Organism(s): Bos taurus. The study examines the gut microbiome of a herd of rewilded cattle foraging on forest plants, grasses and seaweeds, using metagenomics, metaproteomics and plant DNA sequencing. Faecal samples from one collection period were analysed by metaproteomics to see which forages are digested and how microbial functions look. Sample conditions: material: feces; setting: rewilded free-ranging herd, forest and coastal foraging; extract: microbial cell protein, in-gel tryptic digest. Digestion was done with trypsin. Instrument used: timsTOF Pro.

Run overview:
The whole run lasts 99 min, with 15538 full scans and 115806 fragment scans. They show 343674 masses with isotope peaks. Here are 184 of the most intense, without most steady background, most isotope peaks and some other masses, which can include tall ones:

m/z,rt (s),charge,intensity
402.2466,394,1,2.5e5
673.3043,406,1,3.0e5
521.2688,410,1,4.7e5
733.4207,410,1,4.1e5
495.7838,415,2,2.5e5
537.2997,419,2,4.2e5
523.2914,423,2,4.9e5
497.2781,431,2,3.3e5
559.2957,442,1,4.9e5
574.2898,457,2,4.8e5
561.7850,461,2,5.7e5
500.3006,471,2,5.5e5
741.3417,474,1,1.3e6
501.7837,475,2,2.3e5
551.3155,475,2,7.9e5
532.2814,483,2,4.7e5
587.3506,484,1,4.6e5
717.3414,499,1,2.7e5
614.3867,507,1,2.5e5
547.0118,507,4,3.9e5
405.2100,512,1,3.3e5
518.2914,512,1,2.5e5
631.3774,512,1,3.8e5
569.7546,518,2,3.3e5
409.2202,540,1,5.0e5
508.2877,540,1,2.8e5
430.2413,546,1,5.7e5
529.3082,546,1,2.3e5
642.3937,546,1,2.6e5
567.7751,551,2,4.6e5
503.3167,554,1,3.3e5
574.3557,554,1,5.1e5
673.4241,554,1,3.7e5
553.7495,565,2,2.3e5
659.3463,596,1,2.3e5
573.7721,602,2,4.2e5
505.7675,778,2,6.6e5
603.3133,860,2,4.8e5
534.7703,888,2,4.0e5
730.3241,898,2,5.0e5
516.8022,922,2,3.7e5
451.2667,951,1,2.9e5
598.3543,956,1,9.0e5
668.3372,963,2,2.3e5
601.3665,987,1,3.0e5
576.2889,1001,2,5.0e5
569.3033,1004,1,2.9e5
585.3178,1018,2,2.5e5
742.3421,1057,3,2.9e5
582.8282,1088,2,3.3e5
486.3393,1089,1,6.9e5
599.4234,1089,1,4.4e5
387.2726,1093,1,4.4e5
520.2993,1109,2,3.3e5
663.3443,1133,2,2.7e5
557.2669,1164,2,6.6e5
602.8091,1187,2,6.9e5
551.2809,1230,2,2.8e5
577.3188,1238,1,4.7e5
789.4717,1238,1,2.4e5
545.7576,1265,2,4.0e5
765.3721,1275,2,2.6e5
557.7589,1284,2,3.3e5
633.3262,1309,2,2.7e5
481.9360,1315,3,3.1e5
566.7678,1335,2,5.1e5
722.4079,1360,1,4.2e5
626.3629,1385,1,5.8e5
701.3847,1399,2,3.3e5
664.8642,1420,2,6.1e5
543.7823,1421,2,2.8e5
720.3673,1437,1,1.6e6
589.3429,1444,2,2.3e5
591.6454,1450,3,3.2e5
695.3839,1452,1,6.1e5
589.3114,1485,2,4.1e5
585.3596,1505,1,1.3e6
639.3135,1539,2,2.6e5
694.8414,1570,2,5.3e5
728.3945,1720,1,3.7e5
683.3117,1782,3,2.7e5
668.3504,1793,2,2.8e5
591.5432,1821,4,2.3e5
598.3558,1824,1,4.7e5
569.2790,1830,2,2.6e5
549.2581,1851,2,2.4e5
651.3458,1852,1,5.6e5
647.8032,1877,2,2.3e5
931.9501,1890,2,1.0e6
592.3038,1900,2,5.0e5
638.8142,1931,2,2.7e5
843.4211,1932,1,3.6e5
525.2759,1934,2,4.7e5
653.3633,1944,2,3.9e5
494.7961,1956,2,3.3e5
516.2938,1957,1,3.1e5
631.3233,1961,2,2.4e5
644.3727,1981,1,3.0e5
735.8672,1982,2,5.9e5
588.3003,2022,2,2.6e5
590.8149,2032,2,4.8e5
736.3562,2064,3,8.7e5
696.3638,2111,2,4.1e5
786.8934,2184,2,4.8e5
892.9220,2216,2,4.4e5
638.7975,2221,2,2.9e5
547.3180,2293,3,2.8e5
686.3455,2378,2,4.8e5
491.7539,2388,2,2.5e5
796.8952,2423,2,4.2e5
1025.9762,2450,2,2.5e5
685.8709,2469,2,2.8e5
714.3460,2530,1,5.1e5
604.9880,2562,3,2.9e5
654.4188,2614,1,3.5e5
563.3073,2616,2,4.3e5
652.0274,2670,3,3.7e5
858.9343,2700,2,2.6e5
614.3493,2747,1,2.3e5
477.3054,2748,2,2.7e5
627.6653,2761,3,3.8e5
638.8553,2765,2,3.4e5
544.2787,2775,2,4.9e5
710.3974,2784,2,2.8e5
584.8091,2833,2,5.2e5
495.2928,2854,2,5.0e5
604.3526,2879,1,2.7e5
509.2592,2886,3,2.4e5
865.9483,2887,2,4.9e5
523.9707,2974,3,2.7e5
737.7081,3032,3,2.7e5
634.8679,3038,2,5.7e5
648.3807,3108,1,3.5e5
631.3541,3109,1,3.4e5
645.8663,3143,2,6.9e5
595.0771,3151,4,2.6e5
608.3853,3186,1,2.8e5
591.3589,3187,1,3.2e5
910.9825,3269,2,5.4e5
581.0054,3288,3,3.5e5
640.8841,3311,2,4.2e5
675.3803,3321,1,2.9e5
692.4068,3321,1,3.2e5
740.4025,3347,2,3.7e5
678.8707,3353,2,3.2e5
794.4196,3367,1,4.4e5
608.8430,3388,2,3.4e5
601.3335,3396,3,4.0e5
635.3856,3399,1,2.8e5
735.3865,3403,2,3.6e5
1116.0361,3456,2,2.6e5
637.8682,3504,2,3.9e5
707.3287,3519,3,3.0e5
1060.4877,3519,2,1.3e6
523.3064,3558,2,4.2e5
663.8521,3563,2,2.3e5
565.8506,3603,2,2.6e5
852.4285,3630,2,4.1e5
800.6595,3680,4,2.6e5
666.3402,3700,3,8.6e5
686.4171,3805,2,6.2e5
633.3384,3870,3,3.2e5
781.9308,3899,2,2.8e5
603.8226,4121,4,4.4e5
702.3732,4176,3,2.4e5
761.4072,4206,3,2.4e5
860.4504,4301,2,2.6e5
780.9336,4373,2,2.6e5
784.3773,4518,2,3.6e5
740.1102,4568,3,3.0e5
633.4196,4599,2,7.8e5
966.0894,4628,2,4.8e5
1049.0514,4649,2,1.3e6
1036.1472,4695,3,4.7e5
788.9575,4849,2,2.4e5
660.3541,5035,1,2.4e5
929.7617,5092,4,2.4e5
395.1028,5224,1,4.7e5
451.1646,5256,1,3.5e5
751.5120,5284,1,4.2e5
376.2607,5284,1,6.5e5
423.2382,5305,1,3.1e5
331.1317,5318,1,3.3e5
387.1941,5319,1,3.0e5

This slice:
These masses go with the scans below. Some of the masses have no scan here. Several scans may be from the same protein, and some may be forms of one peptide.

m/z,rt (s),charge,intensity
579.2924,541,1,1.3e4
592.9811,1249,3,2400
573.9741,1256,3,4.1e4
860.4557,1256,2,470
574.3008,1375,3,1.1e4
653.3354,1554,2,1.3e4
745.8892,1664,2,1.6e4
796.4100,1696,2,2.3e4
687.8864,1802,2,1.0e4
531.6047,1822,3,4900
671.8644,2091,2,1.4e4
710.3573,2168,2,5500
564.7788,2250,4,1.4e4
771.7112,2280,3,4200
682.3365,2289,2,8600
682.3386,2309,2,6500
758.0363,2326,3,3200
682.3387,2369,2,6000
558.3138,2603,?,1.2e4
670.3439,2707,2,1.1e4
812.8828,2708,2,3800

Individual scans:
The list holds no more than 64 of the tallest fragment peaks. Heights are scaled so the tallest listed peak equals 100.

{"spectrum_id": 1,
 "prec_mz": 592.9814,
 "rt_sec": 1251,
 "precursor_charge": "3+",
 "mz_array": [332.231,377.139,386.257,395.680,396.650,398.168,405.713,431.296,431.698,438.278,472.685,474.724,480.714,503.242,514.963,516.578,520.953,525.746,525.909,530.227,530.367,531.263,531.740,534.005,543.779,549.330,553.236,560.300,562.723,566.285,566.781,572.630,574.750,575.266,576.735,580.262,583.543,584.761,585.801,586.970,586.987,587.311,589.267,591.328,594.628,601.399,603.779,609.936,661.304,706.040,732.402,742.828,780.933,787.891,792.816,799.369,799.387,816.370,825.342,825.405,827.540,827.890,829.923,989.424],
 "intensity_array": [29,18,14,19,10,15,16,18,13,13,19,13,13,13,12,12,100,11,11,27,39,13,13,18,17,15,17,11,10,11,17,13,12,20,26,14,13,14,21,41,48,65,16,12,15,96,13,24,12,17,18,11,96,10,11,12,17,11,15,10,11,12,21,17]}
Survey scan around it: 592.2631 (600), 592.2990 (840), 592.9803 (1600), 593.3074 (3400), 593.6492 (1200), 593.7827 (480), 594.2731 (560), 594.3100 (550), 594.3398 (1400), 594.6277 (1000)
First choice: ESPQTHYYAVAVVK(cam)K (65%); ESPQTHYYAVAVVKK(cam) (5%)
Assignments, assuming the first:
332.231	y2
431.296	y3
530.367	y4
601.399	y5
386.257	y7++
549.330	y9++
732.402	y12++
780.933	y13++
520.953	y13+++
825.342	b7-H2O
530.227	b9-H2O++
580.262	b10-NH3++
586.970	precursor-H2O+++
587.311	precursor-NH3+++
398.168	int(YYA)

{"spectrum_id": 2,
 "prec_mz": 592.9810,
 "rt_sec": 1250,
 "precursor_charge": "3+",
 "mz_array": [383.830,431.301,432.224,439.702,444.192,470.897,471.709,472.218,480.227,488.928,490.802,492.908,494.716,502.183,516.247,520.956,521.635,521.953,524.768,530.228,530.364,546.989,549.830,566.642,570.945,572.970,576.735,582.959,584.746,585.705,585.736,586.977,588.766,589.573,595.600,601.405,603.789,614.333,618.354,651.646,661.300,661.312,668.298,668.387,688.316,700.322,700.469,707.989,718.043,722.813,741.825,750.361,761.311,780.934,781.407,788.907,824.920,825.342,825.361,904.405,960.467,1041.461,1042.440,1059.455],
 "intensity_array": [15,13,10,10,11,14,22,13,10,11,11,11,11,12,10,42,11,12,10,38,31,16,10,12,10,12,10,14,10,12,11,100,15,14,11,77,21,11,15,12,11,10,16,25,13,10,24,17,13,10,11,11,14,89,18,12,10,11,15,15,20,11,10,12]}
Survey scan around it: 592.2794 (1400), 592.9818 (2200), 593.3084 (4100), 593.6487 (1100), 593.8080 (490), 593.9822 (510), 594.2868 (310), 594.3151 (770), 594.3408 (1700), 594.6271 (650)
First choice: ESPQTHYYAVAVVK(cam)K (35%)
Assignments:
431.301	y3
530.364	y4
601.405	y5
700.469	y6
668.387	y11++
780.934	y13++
520.956	y13+++
588.766	b10++
825.361	b7-H2O
494.716	b8-H2O++
1059.455	b9-H2O
530.228	b9-H2O++
586.977	precursor-H2O+++

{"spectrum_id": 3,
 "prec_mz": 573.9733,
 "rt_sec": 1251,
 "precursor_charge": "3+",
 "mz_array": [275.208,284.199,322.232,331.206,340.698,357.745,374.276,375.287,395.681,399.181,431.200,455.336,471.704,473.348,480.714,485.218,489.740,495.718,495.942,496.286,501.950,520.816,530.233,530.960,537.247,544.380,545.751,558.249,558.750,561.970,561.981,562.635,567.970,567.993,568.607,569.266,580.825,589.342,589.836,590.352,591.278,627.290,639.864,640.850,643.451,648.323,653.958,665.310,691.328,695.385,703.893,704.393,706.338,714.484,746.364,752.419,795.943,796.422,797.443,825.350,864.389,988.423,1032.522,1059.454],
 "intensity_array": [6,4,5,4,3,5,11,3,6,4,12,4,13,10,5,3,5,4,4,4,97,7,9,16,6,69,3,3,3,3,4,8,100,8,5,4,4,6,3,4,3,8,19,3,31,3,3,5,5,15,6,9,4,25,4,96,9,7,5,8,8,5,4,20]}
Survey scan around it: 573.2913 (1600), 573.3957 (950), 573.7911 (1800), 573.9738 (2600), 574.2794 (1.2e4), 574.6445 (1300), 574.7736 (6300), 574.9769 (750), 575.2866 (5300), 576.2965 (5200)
First choice: ESPQTHYYAVAVVKK (99%)
Assignments:
275.208	y2
374.276	y3
473.348	y4
544.380	y5
643.451	y6
322.232	y6++
714.484	y7
357.745	y7++
520.816	y9++
589.342	y10++
639.864	y11++
703.893	y12++
752.419	y13++
501.950	y13+++
795.943	y14++
530.960	y14+++
455.336	y4-H2O
580.825	y10-NH3++
695.385	y12-NH3++
825.350	b7-H2O
988.423	b8-H2O
1059.454	b9-H2O
530.233	b9-H2O++
665.310	b12-NH3++
567.970	precursor-H2O+++
627.290	int(PQTHY)
704.393	y12++ iso1

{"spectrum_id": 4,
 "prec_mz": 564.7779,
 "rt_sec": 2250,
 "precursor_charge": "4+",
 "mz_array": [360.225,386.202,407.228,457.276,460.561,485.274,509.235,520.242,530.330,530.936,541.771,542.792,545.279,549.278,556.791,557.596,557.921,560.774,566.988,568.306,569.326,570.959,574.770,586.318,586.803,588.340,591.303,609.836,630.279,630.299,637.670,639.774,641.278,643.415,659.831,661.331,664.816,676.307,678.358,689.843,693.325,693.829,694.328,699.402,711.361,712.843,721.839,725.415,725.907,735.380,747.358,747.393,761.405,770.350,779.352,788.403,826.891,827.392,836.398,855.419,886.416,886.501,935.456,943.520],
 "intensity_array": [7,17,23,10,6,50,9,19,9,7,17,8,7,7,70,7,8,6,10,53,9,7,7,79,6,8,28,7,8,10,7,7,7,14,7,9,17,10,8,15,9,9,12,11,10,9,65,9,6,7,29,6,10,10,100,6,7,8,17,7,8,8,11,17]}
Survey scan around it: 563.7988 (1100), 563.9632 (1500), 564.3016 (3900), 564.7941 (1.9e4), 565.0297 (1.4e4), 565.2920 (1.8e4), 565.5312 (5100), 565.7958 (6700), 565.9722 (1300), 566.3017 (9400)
First choice: KADAVTLDGGM(ox)VFEAGRDPYK (99%)
Assignments:
407.228	y3
678.358	y5
735.380	y6
935.456	y8
541.771	y9++
591.303	y10++
664.816	y11++
693.325	y12++
721.839	y13++
779.352	y14++
557.596	y15+++
886.416	y16++
386.202	b4
485.274	b5
586.318	b6
699.402	b7
661.331	b13++
788.403	y7-H2O
689.843	y13-CH4SO++
712.843	y13-H2O++
747.358	y14-CH4SO++
770.350	y14-H2O++
826.891	y15-H2O++
568.306	b6-H2O
457.276	a5
693.829	y12++ iso1
694.328	y12++ iso2
827.392	y15-H2O++ iso1

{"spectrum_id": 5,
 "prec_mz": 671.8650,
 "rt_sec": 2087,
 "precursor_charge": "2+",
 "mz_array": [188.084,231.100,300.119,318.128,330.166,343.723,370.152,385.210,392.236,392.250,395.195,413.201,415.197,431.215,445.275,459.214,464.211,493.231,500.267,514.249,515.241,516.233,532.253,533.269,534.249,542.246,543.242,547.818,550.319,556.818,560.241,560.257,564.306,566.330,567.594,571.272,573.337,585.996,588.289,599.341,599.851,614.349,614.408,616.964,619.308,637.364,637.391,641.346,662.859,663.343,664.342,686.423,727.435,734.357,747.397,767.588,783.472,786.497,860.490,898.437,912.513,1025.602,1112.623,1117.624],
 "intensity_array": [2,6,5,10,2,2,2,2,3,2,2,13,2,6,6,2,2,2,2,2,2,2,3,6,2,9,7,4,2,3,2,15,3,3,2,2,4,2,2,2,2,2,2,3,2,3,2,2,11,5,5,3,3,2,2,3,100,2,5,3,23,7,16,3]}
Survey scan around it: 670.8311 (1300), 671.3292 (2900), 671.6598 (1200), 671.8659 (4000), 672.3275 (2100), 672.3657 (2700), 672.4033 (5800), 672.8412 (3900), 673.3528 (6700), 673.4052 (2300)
First choice: TESLEPLQGAVAK (99%)
Assignments:
445.275	y5
573.337	y6
686.423	y7
783.472	y8
392.236	y8++
912.513	y9
1025.602	y10
1112.623	y11
556.818	y11++
231.100	b2
318.128	b3
431.215	b4
560.257	b5
898.437	b8
547.818	y11-H2O++
300.119	b3-H2O
413.201	b4-H2O
542.246	b5-H2O
662.859	precursor-H2O++
663.343	precursor-NH3++
330.166	int(ESL)
566.330	int(PLQGAV)

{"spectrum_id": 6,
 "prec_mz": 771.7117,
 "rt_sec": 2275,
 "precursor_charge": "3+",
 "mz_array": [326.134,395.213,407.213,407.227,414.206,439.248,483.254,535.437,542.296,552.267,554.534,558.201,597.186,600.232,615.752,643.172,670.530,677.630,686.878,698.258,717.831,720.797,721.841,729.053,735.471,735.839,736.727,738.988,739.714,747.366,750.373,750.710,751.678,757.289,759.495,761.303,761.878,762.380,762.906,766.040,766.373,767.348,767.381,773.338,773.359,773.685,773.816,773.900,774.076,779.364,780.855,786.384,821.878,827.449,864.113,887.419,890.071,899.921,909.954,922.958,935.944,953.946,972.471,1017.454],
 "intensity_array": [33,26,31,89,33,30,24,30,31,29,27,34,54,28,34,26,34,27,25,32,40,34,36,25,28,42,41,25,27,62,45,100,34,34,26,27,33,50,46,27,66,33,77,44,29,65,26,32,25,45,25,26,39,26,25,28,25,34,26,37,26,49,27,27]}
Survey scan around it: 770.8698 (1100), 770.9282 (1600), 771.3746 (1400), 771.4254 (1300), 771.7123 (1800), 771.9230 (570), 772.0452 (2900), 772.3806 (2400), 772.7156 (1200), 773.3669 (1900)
First choice: not identified

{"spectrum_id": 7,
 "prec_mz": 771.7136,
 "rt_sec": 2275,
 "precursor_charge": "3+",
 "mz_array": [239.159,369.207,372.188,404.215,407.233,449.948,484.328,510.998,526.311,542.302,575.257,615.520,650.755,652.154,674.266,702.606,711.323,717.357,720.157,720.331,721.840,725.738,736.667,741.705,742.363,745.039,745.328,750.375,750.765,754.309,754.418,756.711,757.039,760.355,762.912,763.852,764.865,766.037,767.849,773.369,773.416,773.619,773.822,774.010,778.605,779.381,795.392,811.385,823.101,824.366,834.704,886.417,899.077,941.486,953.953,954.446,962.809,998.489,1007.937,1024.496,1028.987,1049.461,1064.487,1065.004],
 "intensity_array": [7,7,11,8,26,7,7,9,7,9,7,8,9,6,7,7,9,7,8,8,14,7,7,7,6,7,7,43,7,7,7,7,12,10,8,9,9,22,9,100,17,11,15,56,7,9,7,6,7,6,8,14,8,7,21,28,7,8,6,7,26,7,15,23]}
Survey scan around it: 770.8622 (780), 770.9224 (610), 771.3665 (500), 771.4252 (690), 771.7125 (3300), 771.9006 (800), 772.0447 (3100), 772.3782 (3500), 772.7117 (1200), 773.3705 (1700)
First choice: no reliable match

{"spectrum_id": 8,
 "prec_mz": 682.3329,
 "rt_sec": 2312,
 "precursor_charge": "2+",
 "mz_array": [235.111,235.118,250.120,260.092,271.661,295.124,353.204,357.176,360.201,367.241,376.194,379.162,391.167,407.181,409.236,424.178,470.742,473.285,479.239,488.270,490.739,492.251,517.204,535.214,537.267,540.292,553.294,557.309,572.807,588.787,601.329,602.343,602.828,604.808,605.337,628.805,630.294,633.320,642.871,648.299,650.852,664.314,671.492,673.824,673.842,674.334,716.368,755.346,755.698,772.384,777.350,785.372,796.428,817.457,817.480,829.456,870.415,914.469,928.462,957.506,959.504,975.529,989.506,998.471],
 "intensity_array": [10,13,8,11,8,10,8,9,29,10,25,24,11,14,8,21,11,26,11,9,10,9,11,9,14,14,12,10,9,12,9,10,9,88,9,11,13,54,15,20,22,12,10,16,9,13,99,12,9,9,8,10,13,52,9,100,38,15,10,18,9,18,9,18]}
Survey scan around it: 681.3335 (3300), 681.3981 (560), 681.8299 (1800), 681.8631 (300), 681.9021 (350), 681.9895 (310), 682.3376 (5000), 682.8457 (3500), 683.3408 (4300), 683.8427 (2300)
First choice: GSN(deam)FQLDQLQGR (95%)
Assignments:
360.201	y3
473.285	y4
716.368	y6
829.456	y7
957.506	y8
260.092	b3
535.214	b5
648.299	b6
470.742	y8-NH3++
517.204	b5-H2O
630.294	b6-H2O
673.824	precursor-NH3++
357.176	int(QLD)

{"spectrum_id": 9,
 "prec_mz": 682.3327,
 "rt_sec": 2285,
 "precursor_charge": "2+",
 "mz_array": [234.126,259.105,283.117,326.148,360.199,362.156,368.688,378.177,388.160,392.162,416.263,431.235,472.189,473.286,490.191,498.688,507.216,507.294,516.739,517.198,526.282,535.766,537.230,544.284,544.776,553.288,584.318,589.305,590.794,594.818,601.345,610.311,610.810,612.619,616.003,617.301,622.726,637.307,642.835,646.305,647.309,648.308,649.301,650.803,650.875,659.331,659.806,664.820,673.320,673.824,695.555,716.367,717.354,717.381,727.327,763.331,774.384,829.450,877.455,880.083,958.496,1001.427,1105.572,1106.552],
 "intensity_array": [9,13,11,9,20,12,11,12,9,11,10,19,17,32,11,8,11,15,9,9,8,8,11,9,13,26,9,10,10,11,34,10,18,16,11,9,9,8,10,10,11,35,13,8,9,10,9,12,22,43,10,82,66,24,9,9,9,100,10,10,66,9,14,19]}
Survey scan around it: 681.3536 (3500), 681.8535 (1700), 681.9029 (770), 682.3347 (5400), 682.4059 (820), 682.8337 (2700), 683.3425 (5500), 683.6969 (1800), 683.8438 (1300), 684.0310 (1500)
Same precursor as scan 8 and at about the same time. A modification may sit on another residue here, which would move the fragments between the two sites. Shared peaks include that scan's b6, y3, y4, y6 and y7.
First choice: GSNFQ(deam)LDQLQGR (99%)
Assignments:
360.199	y3
473.286	y4
601.345	y5
716.367	y6
829.450	y7
958.496	y8
1105.572	y9
553.288	y9++
610.311	y10++
259.105	b3
648.308	b6
763.331	b7
584.318	y5-NH3
544.284	y9-H2O++
544.776	y9-NH3++
388.160	b4-H2O
517.198	b5-H2O
673.320	precursor-H2O++
673.824	precursor-NH3++

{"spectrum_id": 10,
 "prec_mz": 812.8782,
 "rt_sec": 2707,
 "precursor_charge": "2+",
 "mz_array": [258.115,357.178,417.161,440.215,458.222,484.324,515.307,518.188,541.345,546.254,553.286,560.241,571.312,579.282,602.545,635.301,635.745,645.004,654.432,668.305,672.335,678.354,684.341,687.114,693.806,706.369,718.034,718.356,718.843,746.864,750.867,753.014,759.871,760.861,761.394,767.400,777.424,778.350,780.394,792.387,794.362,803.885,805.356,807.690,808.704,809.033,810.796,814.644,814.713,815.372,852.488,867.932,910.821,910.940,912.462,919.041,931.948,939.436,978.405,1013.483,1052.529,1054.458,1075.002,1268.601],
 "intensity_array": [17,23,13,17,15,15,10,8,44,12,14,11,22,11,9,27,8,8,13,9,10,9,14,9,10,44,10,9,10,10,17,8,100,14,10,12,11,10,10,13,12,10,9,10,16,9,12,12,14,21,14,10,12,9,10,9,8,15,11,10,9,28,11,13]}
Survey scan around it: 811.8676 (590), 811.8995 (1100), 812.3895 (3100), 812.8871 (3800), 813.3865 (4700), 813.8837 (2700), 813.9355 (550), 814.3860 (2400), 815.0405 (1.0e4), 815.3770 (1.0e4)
First choice: ADAVTLDGGM(ox)VFEAGR (90%)
Assignments:
579.282	y5
678.354	y6
939.436	y9
1054.458	y10
1268.601	y12
684.341	y13++
357.178	b4
458.222	b5
571.312	b6
761.394	y7-CH4SO
440.215	b5-H2O
803.885	precursor-H2O++

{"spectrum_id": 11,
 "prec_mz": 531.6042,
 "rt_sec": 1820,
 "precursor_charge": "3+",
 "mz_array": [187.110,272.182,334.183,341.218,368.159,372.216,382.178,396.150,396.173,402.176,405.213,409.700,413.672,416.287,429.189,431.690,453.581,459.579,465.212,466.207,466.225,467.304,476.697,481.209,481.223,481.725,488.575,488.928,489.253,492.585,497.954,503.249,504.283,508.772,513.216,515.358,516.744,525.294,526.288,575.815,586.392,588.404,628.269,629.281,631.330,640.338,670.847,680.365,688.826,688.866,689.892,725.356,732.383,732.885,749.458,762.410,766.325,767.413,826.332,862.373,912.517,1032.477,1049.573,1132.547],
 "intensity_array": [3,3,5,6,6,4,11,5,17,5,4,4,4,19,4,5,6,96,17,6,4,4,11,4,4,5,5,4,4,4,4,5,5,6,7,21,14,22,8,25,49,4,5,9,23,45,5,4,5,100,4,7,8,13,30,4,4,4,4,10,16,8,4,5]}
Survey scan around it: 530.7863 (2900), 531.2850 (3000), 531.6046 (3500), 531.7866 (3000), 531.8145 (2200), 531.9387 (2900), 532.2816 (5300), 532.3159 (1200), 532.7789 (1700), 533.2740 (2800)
Compared with scan 3, this peptide measures about 127.11 Da lighter. Shifted by that mass, divided by the ion's charge: scan 3's y12++ to 640.338 (y11++ here), y13++ to 688.866 (y12++ here), y13+++ to 459.579 (y12+++ here), y14++ to 732.383 (y13++ here).
First choice: ESPQ(deam)THYYAVAVVK (99%)
Assignments:
416.287	y4
515.358	y5
586.392	y6
749.458	y7
912.517	y8
1049.573	y9
525.294	y9++
575.815	y10++
640.338	y11++
688.866	y12++
459.579	y12+++
732.383	y13++
631.330	y11-H2O++
826.332	b7-H2O
413.672	b7-H2O++
341.218	int(AVAV)
368.159	int(Q(deam)TH)
402.176	int(THY)
405.213	int(YAVA)
465.212	int(PQ(deam)TH)
628.269	int(PQ(deam)THY)
732.885	y13++ iso1

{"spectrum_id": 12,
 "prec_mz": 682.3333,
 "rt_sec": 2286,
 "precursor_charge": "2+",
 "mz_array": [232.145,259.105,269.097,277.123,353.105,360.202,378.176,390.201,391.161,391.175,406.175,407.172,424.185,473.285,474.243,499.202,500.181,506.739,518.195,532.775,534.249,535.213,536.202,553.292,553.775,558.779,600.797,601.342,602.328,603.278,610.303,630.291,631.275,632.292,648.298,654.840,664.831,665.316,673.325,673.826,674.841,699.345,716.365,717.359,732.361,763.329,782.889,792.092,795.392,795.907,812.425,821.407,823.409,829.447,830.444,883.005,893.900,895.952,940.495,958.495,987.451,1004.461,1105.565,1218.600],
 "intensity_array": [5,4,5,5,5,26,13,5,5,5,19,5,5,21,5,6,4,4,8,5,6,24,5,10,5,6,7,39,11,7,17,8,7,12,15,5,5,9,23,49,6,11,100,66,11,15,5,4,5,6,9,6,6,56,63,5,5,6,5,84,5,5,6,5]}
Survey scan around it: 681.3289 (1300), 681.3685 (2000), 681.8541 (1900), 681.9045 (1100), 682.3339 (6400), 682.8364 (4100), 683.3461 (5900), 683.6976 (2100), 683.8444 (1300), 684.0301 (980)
The same precursor as scan 8 and at about the same time. A modification may sit on another residue here, which would move the fragments between the two sites. The peaks in common include that scan's b5, b6, y3, y4, y6 and y7.
First choice: GSNFQ(deam)LDQLQGR (99%)
Assignments:
232.145	y2
360.202	y3
473.285	y4
601.342	y5
716.365	y6
829.447	y7
958.495	y8
1105.565	y9
553.292	y9++
610.303	y10++
259.105	b3
406.175	b4
535.213	b5
648.298	b6
763.329	b7
1004.461	b9
699.345	y6-NH3
812.425	y7-NH3
940.495	y8-H2O
518.195	b5-NH3
630.291	b6-H2O
631.275	b6-NH3
987.451	b9-NH3
378.176	a4
673.325	precursor-H2O++
673.826	precursor-NH3++
390.201	int(FQ(deam)L)
391.161	int(NFQ(deam))

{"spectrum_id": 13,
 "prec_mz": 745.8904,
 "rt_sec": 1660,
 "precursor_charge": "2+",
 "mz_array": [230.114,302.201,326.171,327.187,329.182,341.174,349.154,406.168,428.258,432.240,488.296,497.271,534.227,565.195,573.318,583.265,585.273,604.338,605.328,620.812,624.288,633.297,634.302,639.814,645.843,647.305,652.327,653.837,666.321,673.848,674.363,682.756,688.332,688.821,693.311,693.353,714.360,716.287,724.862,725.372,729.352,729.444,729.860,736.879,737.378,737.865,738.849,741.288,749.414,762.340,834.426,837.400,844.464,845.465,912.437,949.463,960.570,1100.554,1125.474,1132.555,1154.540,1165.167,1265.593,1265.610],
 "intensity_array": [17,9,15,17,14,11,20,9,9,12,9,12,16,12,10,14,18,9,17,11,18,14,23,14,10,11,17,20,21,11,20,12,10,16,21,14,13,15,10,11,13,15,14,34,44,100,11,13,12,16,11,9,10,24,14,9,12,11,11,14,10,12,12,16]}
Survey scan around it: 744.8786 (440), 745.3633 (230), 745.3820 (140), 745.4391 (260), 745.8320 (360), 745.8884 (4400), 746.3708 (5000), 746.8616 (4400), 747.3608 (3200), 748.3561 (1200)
First choice: GSNFQLDQLQGRK (90%)
Assignments:
488.296	y4
729.444	y6
844.464	y7
406.168	b4
534.227	b5
647.305	b6
762.340	b7
736.879	precursor-H2O++
737.378	precursor-NH3++

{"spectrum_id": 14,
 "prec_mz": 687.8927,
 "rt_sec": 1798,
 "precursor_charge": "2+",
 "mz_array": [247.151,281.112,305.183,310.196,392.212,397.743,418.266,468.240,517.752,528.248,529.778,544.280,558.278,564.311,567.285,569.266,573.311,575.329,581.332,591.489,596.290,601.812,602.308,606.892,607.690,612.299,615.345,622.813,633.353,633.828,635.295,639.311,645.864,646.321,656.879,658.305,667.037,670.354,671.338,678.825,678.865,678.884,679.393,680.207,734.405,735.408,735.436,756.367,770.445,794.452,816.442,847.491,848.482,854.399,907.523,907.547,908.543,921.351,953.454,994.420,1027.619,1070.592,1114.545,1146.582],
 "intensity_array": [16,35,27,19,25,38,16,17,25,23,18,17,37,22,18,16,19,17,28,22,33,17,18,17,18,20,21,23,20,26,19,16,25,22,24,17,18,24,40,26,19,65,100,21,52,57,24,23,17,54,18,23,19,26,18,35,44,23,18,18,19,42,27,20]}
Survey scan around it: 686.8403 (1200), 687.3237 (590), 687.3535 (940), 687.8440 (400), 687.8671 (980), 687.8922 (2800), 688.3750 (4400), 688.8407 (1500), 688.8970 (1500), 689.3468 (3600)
First choice: no reliable match

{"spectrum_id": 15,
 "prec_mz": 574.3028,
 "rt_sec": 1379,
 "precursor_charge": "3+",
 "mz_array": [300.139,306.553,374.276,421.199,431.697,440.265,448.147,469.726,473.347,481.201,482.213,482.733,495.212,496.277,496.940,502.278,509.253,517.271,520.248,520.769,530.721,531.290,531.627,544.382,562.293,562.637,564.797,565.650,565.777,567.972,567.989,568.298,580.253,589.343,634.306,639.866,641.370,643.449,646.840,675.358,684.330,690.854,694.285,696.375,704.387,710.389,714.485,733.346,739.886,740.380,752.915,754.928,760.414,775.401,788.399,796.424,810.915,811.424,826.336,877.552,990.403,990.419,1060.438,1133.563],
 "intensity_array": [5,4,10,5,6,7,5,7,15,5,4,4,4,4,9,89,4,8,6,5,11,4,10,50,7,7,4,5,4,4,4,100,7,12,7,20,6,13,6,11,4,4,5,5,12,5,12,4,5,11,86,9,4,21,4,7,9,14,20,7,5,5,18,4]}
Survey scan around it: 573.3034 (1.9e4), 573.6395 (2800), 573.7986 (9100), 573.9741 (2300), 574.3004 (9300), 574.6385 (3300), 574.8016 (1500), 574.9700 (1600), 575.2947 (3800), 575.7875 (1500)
Against scan 3, the neutral mass is about 0.99 Da heavier. Recurring here: that scan's y3, y4, y5, y6, y7, y10++ and y11++. Moved by the same mass, divided by the ion's charge: that scan's y12++ to 704.387, y13++ to 752.915, y13+++ to 502.278, y14++ to 796.424, y14+++ to 531.290.
First choice: ESPQ(deam)THYYAVAVVKK (99%)
Assignments:
374.276	y3
473.347	y4
544.382	y5
643.449	y6
714.485	y7
877.552	y8
589.343	y10++
639.866	y11++
704.387	y12++
752.915	y13++
502.278	y13+++
796.424	y14++
531.290	y14+++
826.336	b7-H2O
990.403	b8-NH3
495.212	b8-H2O++
1060.438	b9-H2O
530.721	b9-H2O++
580.253	b10-H2O++
568.298	precursor-H2O+++

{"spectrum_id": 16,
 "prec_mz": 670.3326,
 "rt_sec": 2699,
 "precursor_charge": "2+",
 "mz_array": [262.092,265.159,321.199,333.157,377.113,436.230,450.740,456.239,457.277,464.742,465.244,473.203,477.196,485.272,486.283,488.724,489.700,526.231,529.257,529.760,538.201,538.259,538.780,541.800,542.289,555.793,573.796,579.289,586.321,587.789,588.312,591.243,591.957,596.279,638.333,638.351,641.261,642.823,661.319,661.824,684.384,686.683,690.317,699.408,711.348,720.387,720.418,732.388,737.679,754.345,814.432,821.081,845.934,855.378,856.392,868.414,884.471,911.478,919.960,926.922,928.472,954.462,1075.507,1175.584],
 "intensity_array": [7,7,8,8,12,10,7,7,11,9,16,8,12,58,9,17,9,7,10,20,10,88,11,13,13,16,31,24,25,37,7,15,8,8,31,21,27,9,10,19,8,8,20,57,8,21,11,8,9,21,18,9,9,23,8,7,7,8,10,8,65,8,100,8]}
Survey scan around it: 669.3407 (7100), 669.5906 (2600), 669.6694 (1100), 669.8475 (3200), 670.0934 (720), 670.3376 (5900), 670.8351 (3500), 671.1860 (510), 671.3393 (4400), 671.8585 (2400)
Against scan 4, the neutral mass is about 916.43 Da lighter. Recurring here: scan 4's b5, b6 and b7.
First choice: KADAVTLDGGM(ox)VF (99%)
Assignments:
265.159	y2
526.231	y5
641.261	y6
754.345	y7
954.462	y9
485.272	b5
586.321	b6
699.408	b7
814.432	b8
436.230	b9++
928.472	b10
464.742	b10++
1075.507	b11
538.259	b11++
587.789	b12++
529.257	b11-H2O++
457.277	a5
638.333	precursor-CH4SO++
661.319	precursor-H2O++
661.824	precursor-NH3++
377.113	int(DGGM(ox))

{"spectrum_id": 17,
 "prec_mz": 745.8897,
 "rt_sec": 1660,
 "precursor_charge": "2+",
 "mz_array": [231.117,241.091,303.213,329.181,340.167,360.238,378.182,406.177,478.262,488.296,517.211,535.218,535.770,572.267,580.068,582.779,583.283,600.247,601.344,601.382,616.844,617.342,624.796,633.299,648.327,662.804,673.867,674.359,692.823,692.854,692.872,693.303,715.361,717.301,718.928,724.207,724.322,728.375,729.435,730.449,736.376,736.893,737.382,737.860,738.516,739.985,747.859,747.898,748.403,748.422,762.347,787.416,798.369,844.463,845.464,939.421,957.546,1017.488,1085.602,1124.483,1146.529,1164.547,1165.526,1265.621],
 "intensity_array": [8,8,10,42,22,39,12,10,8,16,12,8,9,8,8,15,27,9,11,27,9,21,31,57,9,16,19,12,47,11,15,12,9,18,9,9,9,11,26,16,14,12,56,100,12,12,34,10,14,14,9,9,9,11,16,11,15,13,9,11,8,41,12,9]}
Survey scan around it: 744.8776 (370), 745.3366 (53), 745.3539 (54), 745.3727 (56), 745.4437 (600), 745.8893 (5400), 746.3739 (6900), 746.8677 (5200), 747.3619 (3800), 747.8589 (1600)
The same precursor as scan 13 and at about the same time. Recurring here: scan 13's b4, b7, y4, y6 and y7.
First choice: GSNFQLDQLQGRK (99%)
Assignments:
303.213	y2
360.238	y3
488.296	y4
601.382	y5
729.435	y6
844.463	y7
957.546	y8
1085.602	y9
616.844	y10++
673.867	y11++
406.177	b4
762.347	b7
241.091	b3-H2O
517.211	b5-NH3
378.182	a4
736.893	precursor-H2O++
737.382	precursor-NH3++

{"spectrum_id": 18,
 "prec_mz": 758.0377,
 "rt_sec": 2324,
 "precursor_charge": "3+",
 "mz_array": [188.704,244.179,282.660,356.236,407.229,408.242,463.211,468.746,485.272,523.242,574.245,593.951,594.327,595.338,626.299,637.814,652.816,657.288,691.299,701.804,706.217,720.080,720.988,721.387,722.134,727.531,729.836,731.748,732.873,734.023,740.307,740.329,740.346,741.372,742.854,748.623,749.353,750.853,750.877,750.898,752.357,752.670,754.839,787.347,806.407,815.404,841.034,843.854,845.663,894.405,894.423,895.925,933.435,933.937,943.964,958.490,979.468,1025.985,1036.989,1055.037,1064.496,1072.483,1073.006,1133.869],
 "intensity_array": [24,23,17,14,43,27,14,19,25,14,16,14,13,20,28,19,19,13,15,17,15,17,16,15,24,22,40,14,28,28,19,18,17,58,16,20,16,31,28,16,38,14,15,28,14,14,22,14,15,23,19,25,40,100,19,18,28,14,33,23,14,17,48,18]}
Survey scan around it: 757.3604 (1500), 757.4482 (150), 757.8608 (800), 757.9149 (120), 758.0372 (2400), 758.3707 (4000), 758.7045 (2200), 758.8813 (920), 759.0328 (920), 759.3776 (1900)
First choice: KADAVTLDGGM(diox)VFEAGRDPYK (40%)
Assignments:
407.229	y3
806.407	y7
729.836	y13++
787.347	y14++
894.423	y16++
943.964	y17++
979.468	y18++
1036.989	y19++
1072.483	y20++
485.272	b5
933.435	b18++
1064.496	y9-H2O
752.357	precursor-NH3+++

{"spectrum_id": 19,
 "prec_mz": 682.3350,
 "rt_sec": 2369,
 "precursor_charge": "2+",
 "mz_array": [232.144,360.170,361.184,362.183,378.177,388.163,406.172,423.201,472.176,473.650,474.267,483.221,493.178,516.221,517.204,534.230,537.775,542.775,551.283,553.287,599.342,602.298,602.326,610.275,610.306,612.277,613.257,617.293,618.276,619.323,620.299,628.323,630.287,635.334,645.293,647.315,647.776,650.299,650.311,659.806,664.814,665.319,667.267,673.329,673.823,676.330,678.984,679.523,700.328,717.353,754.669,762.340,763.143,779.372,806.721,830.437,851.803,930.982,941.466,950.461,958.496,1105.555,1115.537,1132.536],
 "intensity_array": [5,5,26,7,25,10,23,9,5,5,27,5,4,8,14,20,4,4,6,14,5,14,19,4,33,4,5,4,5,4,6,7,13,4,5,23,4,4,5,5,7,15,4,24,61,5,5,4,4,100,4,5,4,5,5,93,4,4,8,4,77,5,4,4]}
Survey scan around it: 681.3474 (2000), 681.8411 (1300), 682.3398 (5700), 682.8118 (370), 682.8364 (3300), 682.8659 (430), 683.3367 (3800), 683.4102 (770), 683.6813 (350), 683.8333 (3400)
Same precursor as scan 12. A modification may sit on another residue here, which would move the fragments between the two sites. Shared peaks include scan 12's b4, y8, y9, y9++ and y10++.
First choice: GSNFQLDQLQ(deam)GR (99%)
Assignments:
361.184	y3
474.267	y4
602.326	y5
717.353	y6
830.437	y7
958.496	y8
1105.555	y9
553.287	y9++
610.306	y10++
406.172	b4
534.230	b5
647.315	b6
762.340	b7
1132.536	b10
700.328	y6-NH3
941.466	y8-NH3
388.163	b4-H2O
516.221	b5-H2O
517.204	b5-NH3
630.287	b6-NH3
378.177	a4
619.323	a6
673.329	precursor-H2O++
673.823	precursor-NH3++

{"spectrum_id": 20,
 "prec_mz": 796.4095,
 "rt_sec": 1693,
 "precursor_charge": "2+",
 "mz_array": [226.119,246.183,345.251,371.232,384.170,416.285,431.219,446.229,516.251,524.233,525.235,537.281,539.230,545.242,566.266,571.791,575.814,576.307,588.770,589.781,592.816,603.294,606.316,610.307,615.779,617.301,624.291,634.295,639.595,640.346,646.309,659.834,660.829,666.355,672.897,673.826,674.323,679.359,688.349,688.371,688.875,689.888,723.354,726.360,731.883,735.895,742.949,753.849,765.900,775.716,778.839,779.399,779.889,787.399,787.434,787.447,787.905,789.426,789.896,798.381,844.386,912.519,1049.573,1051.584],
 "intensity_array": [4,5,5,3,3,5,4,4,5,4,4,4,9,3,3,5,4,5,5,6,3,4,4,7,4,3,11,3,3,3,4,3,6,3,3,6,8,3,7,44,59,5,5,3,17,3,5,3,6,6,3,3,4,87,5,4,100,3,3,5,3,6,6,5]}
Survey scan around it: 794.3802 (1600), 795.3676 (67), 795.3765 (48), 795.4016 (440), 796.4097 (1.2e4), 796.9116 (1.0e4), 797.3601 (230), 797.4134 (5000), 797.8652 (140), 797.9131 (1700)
Compared with scan 11, this peptide measures about 0.99 Da lighter. Recurring here: scan 11's y4, y8, y9 and y10++. Moved by the same mass, divided by the ion's charge: that scan's y12++ to 688.371, y13++ to 731.883.
First choice: ESPQTHYYAVAVVK (99%)
Assignments:
246.183	y2
345.251	y3
416.285	y4
912.519	y8
1049.573	y9
575.814	y10++
688.371	y12++
731.883	y13++
539.230	b9++
588.770	b10++
624.291	b11++
673.826	b12++
723.354	b13++
679.359	y12-H2O++
525.235	b5-H2O
615.779	b11-NH3++
787.399	precursor-H2O++
787.905	precursor-NH3++
226.119	int(PQ)
674.323	b12++ iso1
688.875	y12++ iso1

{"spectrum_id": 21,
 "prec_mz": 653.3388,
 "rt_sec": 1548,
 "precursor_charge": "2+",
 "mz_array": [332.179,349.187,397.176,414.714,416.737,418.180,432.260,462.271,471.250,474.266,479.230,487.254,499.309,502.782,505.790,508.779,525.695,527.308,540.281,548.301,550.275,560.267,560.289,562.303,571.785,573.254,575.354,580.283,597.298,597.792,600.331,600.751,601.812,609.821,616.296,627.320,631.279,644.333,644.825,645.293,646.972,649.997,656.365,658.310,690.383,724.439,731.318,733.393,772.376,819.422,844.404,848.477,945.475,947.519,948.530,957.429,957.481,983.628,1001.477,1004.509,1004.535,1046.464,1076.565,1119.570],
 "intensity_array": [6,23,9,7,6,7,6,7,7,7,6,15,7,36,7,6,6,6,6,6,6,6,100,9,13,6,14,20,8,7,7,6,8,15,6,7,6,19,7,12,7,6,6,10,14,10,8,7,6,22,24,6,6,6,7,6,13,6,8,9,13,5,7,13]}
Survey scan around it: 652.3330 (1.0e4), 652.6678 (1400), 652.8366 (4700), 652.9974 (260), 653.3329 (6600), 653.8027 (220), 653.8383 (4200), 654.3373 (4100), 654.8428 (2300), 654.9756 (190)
First choice: SVDGKEDLIW(ox)K (90%)
Assignments:
349.187	y2
462.271	y3
575.354	y4
690.383	y5
819.422	y6
947.519	y7
474.266	y7++
1004.535	y8
502.782	y8++
1119.570	y9
560.289	y9++
609.821	y10++
487.254	b5
616.296	b6
731.318	b7
844.404	b8
957.481	b9
580.283	b10++
644.333	precursor-H2O++
644.825	precursor-NH3++

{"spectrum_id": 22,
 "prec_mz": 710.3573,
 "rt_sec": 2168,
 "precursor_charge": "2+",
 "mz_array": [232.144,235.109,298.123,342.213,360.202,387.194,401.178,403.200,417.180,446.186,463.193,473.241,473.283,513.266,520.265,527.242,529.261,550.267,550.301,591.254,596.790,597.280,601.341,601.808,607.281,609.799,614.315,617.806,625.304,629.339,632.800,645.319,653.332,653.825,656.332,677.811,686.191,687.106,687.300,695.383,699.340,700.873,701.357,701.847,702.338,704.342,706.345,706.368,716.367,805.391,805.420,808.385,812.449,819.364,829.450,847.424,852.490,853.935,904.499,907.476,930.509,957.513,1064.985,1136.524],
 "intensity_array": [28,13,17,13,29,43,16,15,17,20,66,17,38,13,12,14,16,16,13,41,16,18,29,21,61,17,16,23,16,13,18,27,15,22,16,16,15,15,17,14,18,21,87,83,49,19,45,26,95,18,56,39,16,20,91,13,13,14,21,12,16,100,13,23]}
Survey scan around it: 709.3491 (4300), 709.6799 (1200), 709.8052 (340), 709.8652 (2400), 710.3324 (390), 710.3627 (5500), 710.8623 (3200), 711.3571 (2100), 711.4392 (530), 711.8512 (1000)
Compared with scan 12, this peptide measures about 56.05 Da heavier. The peaks in common include scan 12's y2, y3, y4, y5, y6 and y7. Moved by the same mass: that scan's b5 to 591.254, b6 to 704.342, b7 to 819.364.
First choice: (cam)-GSNFQLDQLQGR (80%)
Assignments:
232.144	y2
360.202	y3
473.283	y4
601.341	y5
716.367	y6
829.450	y7
957.513	y8
653.332	y11++
463.193	b4
591.254	b5
704.342	b6
819.364	b7
699.340	y6-NH3
687.300	b6-NH3
701.357	precursor-H2O++
701.847	precursor-NH3++

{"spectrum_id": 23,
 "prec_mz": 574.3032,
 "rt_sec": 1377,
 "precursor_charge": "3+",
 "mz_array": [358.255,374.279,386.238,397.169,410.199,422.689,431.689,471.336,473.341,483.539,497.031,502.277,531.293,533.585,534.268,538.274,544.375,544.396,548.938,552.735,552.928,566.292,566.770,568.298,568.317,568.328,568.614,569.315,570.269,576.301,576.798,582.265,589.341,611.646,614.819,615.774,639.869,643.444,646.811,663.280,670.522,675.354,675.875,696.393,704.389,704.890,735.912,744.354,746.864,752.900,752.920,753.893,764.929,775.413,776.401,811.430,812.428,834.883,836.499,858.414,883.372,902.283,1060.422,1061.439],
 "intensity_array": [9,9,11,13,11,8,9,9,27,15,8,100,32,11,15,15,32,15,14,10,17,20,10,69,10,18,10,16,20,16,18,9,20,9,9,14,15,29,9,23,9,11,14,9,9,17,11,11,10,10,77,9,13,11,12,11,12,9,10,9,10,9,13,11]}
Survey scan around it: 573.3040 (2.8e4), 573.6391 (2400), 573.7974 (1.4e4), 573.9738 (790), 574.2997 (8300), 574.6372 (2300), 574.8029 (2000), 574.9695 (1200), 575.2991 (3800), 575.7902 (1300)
The same precursor as scan 15 and at about the same time. Recurring here: that scan's y5, y6, y10++, y11++, y12++, y13++, y13+++ and y14+++.
First choice: ESPQ(deam)THYYAVAVVKK (98%)
Assignments:
374.279	y3
473.341	y4
544.375	y5
643.444	y6
589.341	y10++
639.869	y11++
704.389	y12++
752.920	y13++
502.277	y13+++
531.293	y14+++
663.280	b6-H2O
1060.422	b9-H2O
1061.439	b9-NH3
615.774	b11-H2O++
568.298	precursor-H2O+++

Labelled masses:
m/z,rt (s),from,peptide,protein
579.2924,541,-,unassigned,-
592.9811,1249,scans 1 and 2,ESPQTHYYAVAVVK(cam)K (uncertain),"LTF, if the peptide is right"
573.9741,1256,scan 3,ESPQTHYYAVAVVKK,LTF
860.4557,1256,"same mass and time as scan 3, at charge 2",ESPQTHYYAVAVVKK,LTF
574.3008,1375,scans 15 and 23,ESPQ(deam)THYYAVAVVKK,LTF
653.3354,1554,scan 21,SVDGKEDLIW(ox)K,LTF
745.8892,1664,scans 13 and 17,GSNFQLDQLQGRK,LTF
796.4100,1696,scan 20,ESPQTHYYAVAVVK,LTF
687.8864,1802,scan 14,unassigned,-
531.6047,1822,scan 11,ESPQ(deam)THYYAVAVVK,LTF
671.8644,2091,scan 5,TESLEPLQGAVAK,LTF
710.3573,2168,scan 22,(cam)-GSNFQLDQLQGR (uncertain),"LTF, if the peptide is right"
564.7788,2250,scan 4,KADAVTLDGGM(ox)VFEAGRDPYK,LTF
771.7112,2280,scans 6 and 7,unassigned,-
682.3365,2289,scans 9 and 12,GSNFQ(deam)LDQLQGR,LTF
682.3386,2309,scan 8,GSN(deam)FQLDQLQGR,LTF
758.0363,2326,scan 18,KADAVTLDGGM(diox)VFEAGRDPYK (only a guess),"LTF, if the peptide is right"
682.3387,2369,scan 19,GSNFQLDQLQ(deam)GR,LTF
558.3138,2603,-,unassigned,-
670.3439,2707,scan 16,KADAVTLDGGM(ox)VF,LTF
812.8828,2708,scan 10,ADAVTLDGGM(ox)VFEAGR,LTF

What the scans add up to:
- Scans 3, 4, 5, 8, 9, 10, 11, 12, 13, 15, 16, 17, 19, 20, 21 and 23: 9 peptides of Lactotransferrin (LTF, P24627). These scans cover residues 72-92, 105-132, 158-170 and 278-288 of its 708 residues. Scans 1, 2, 18 and 22 may belong here too.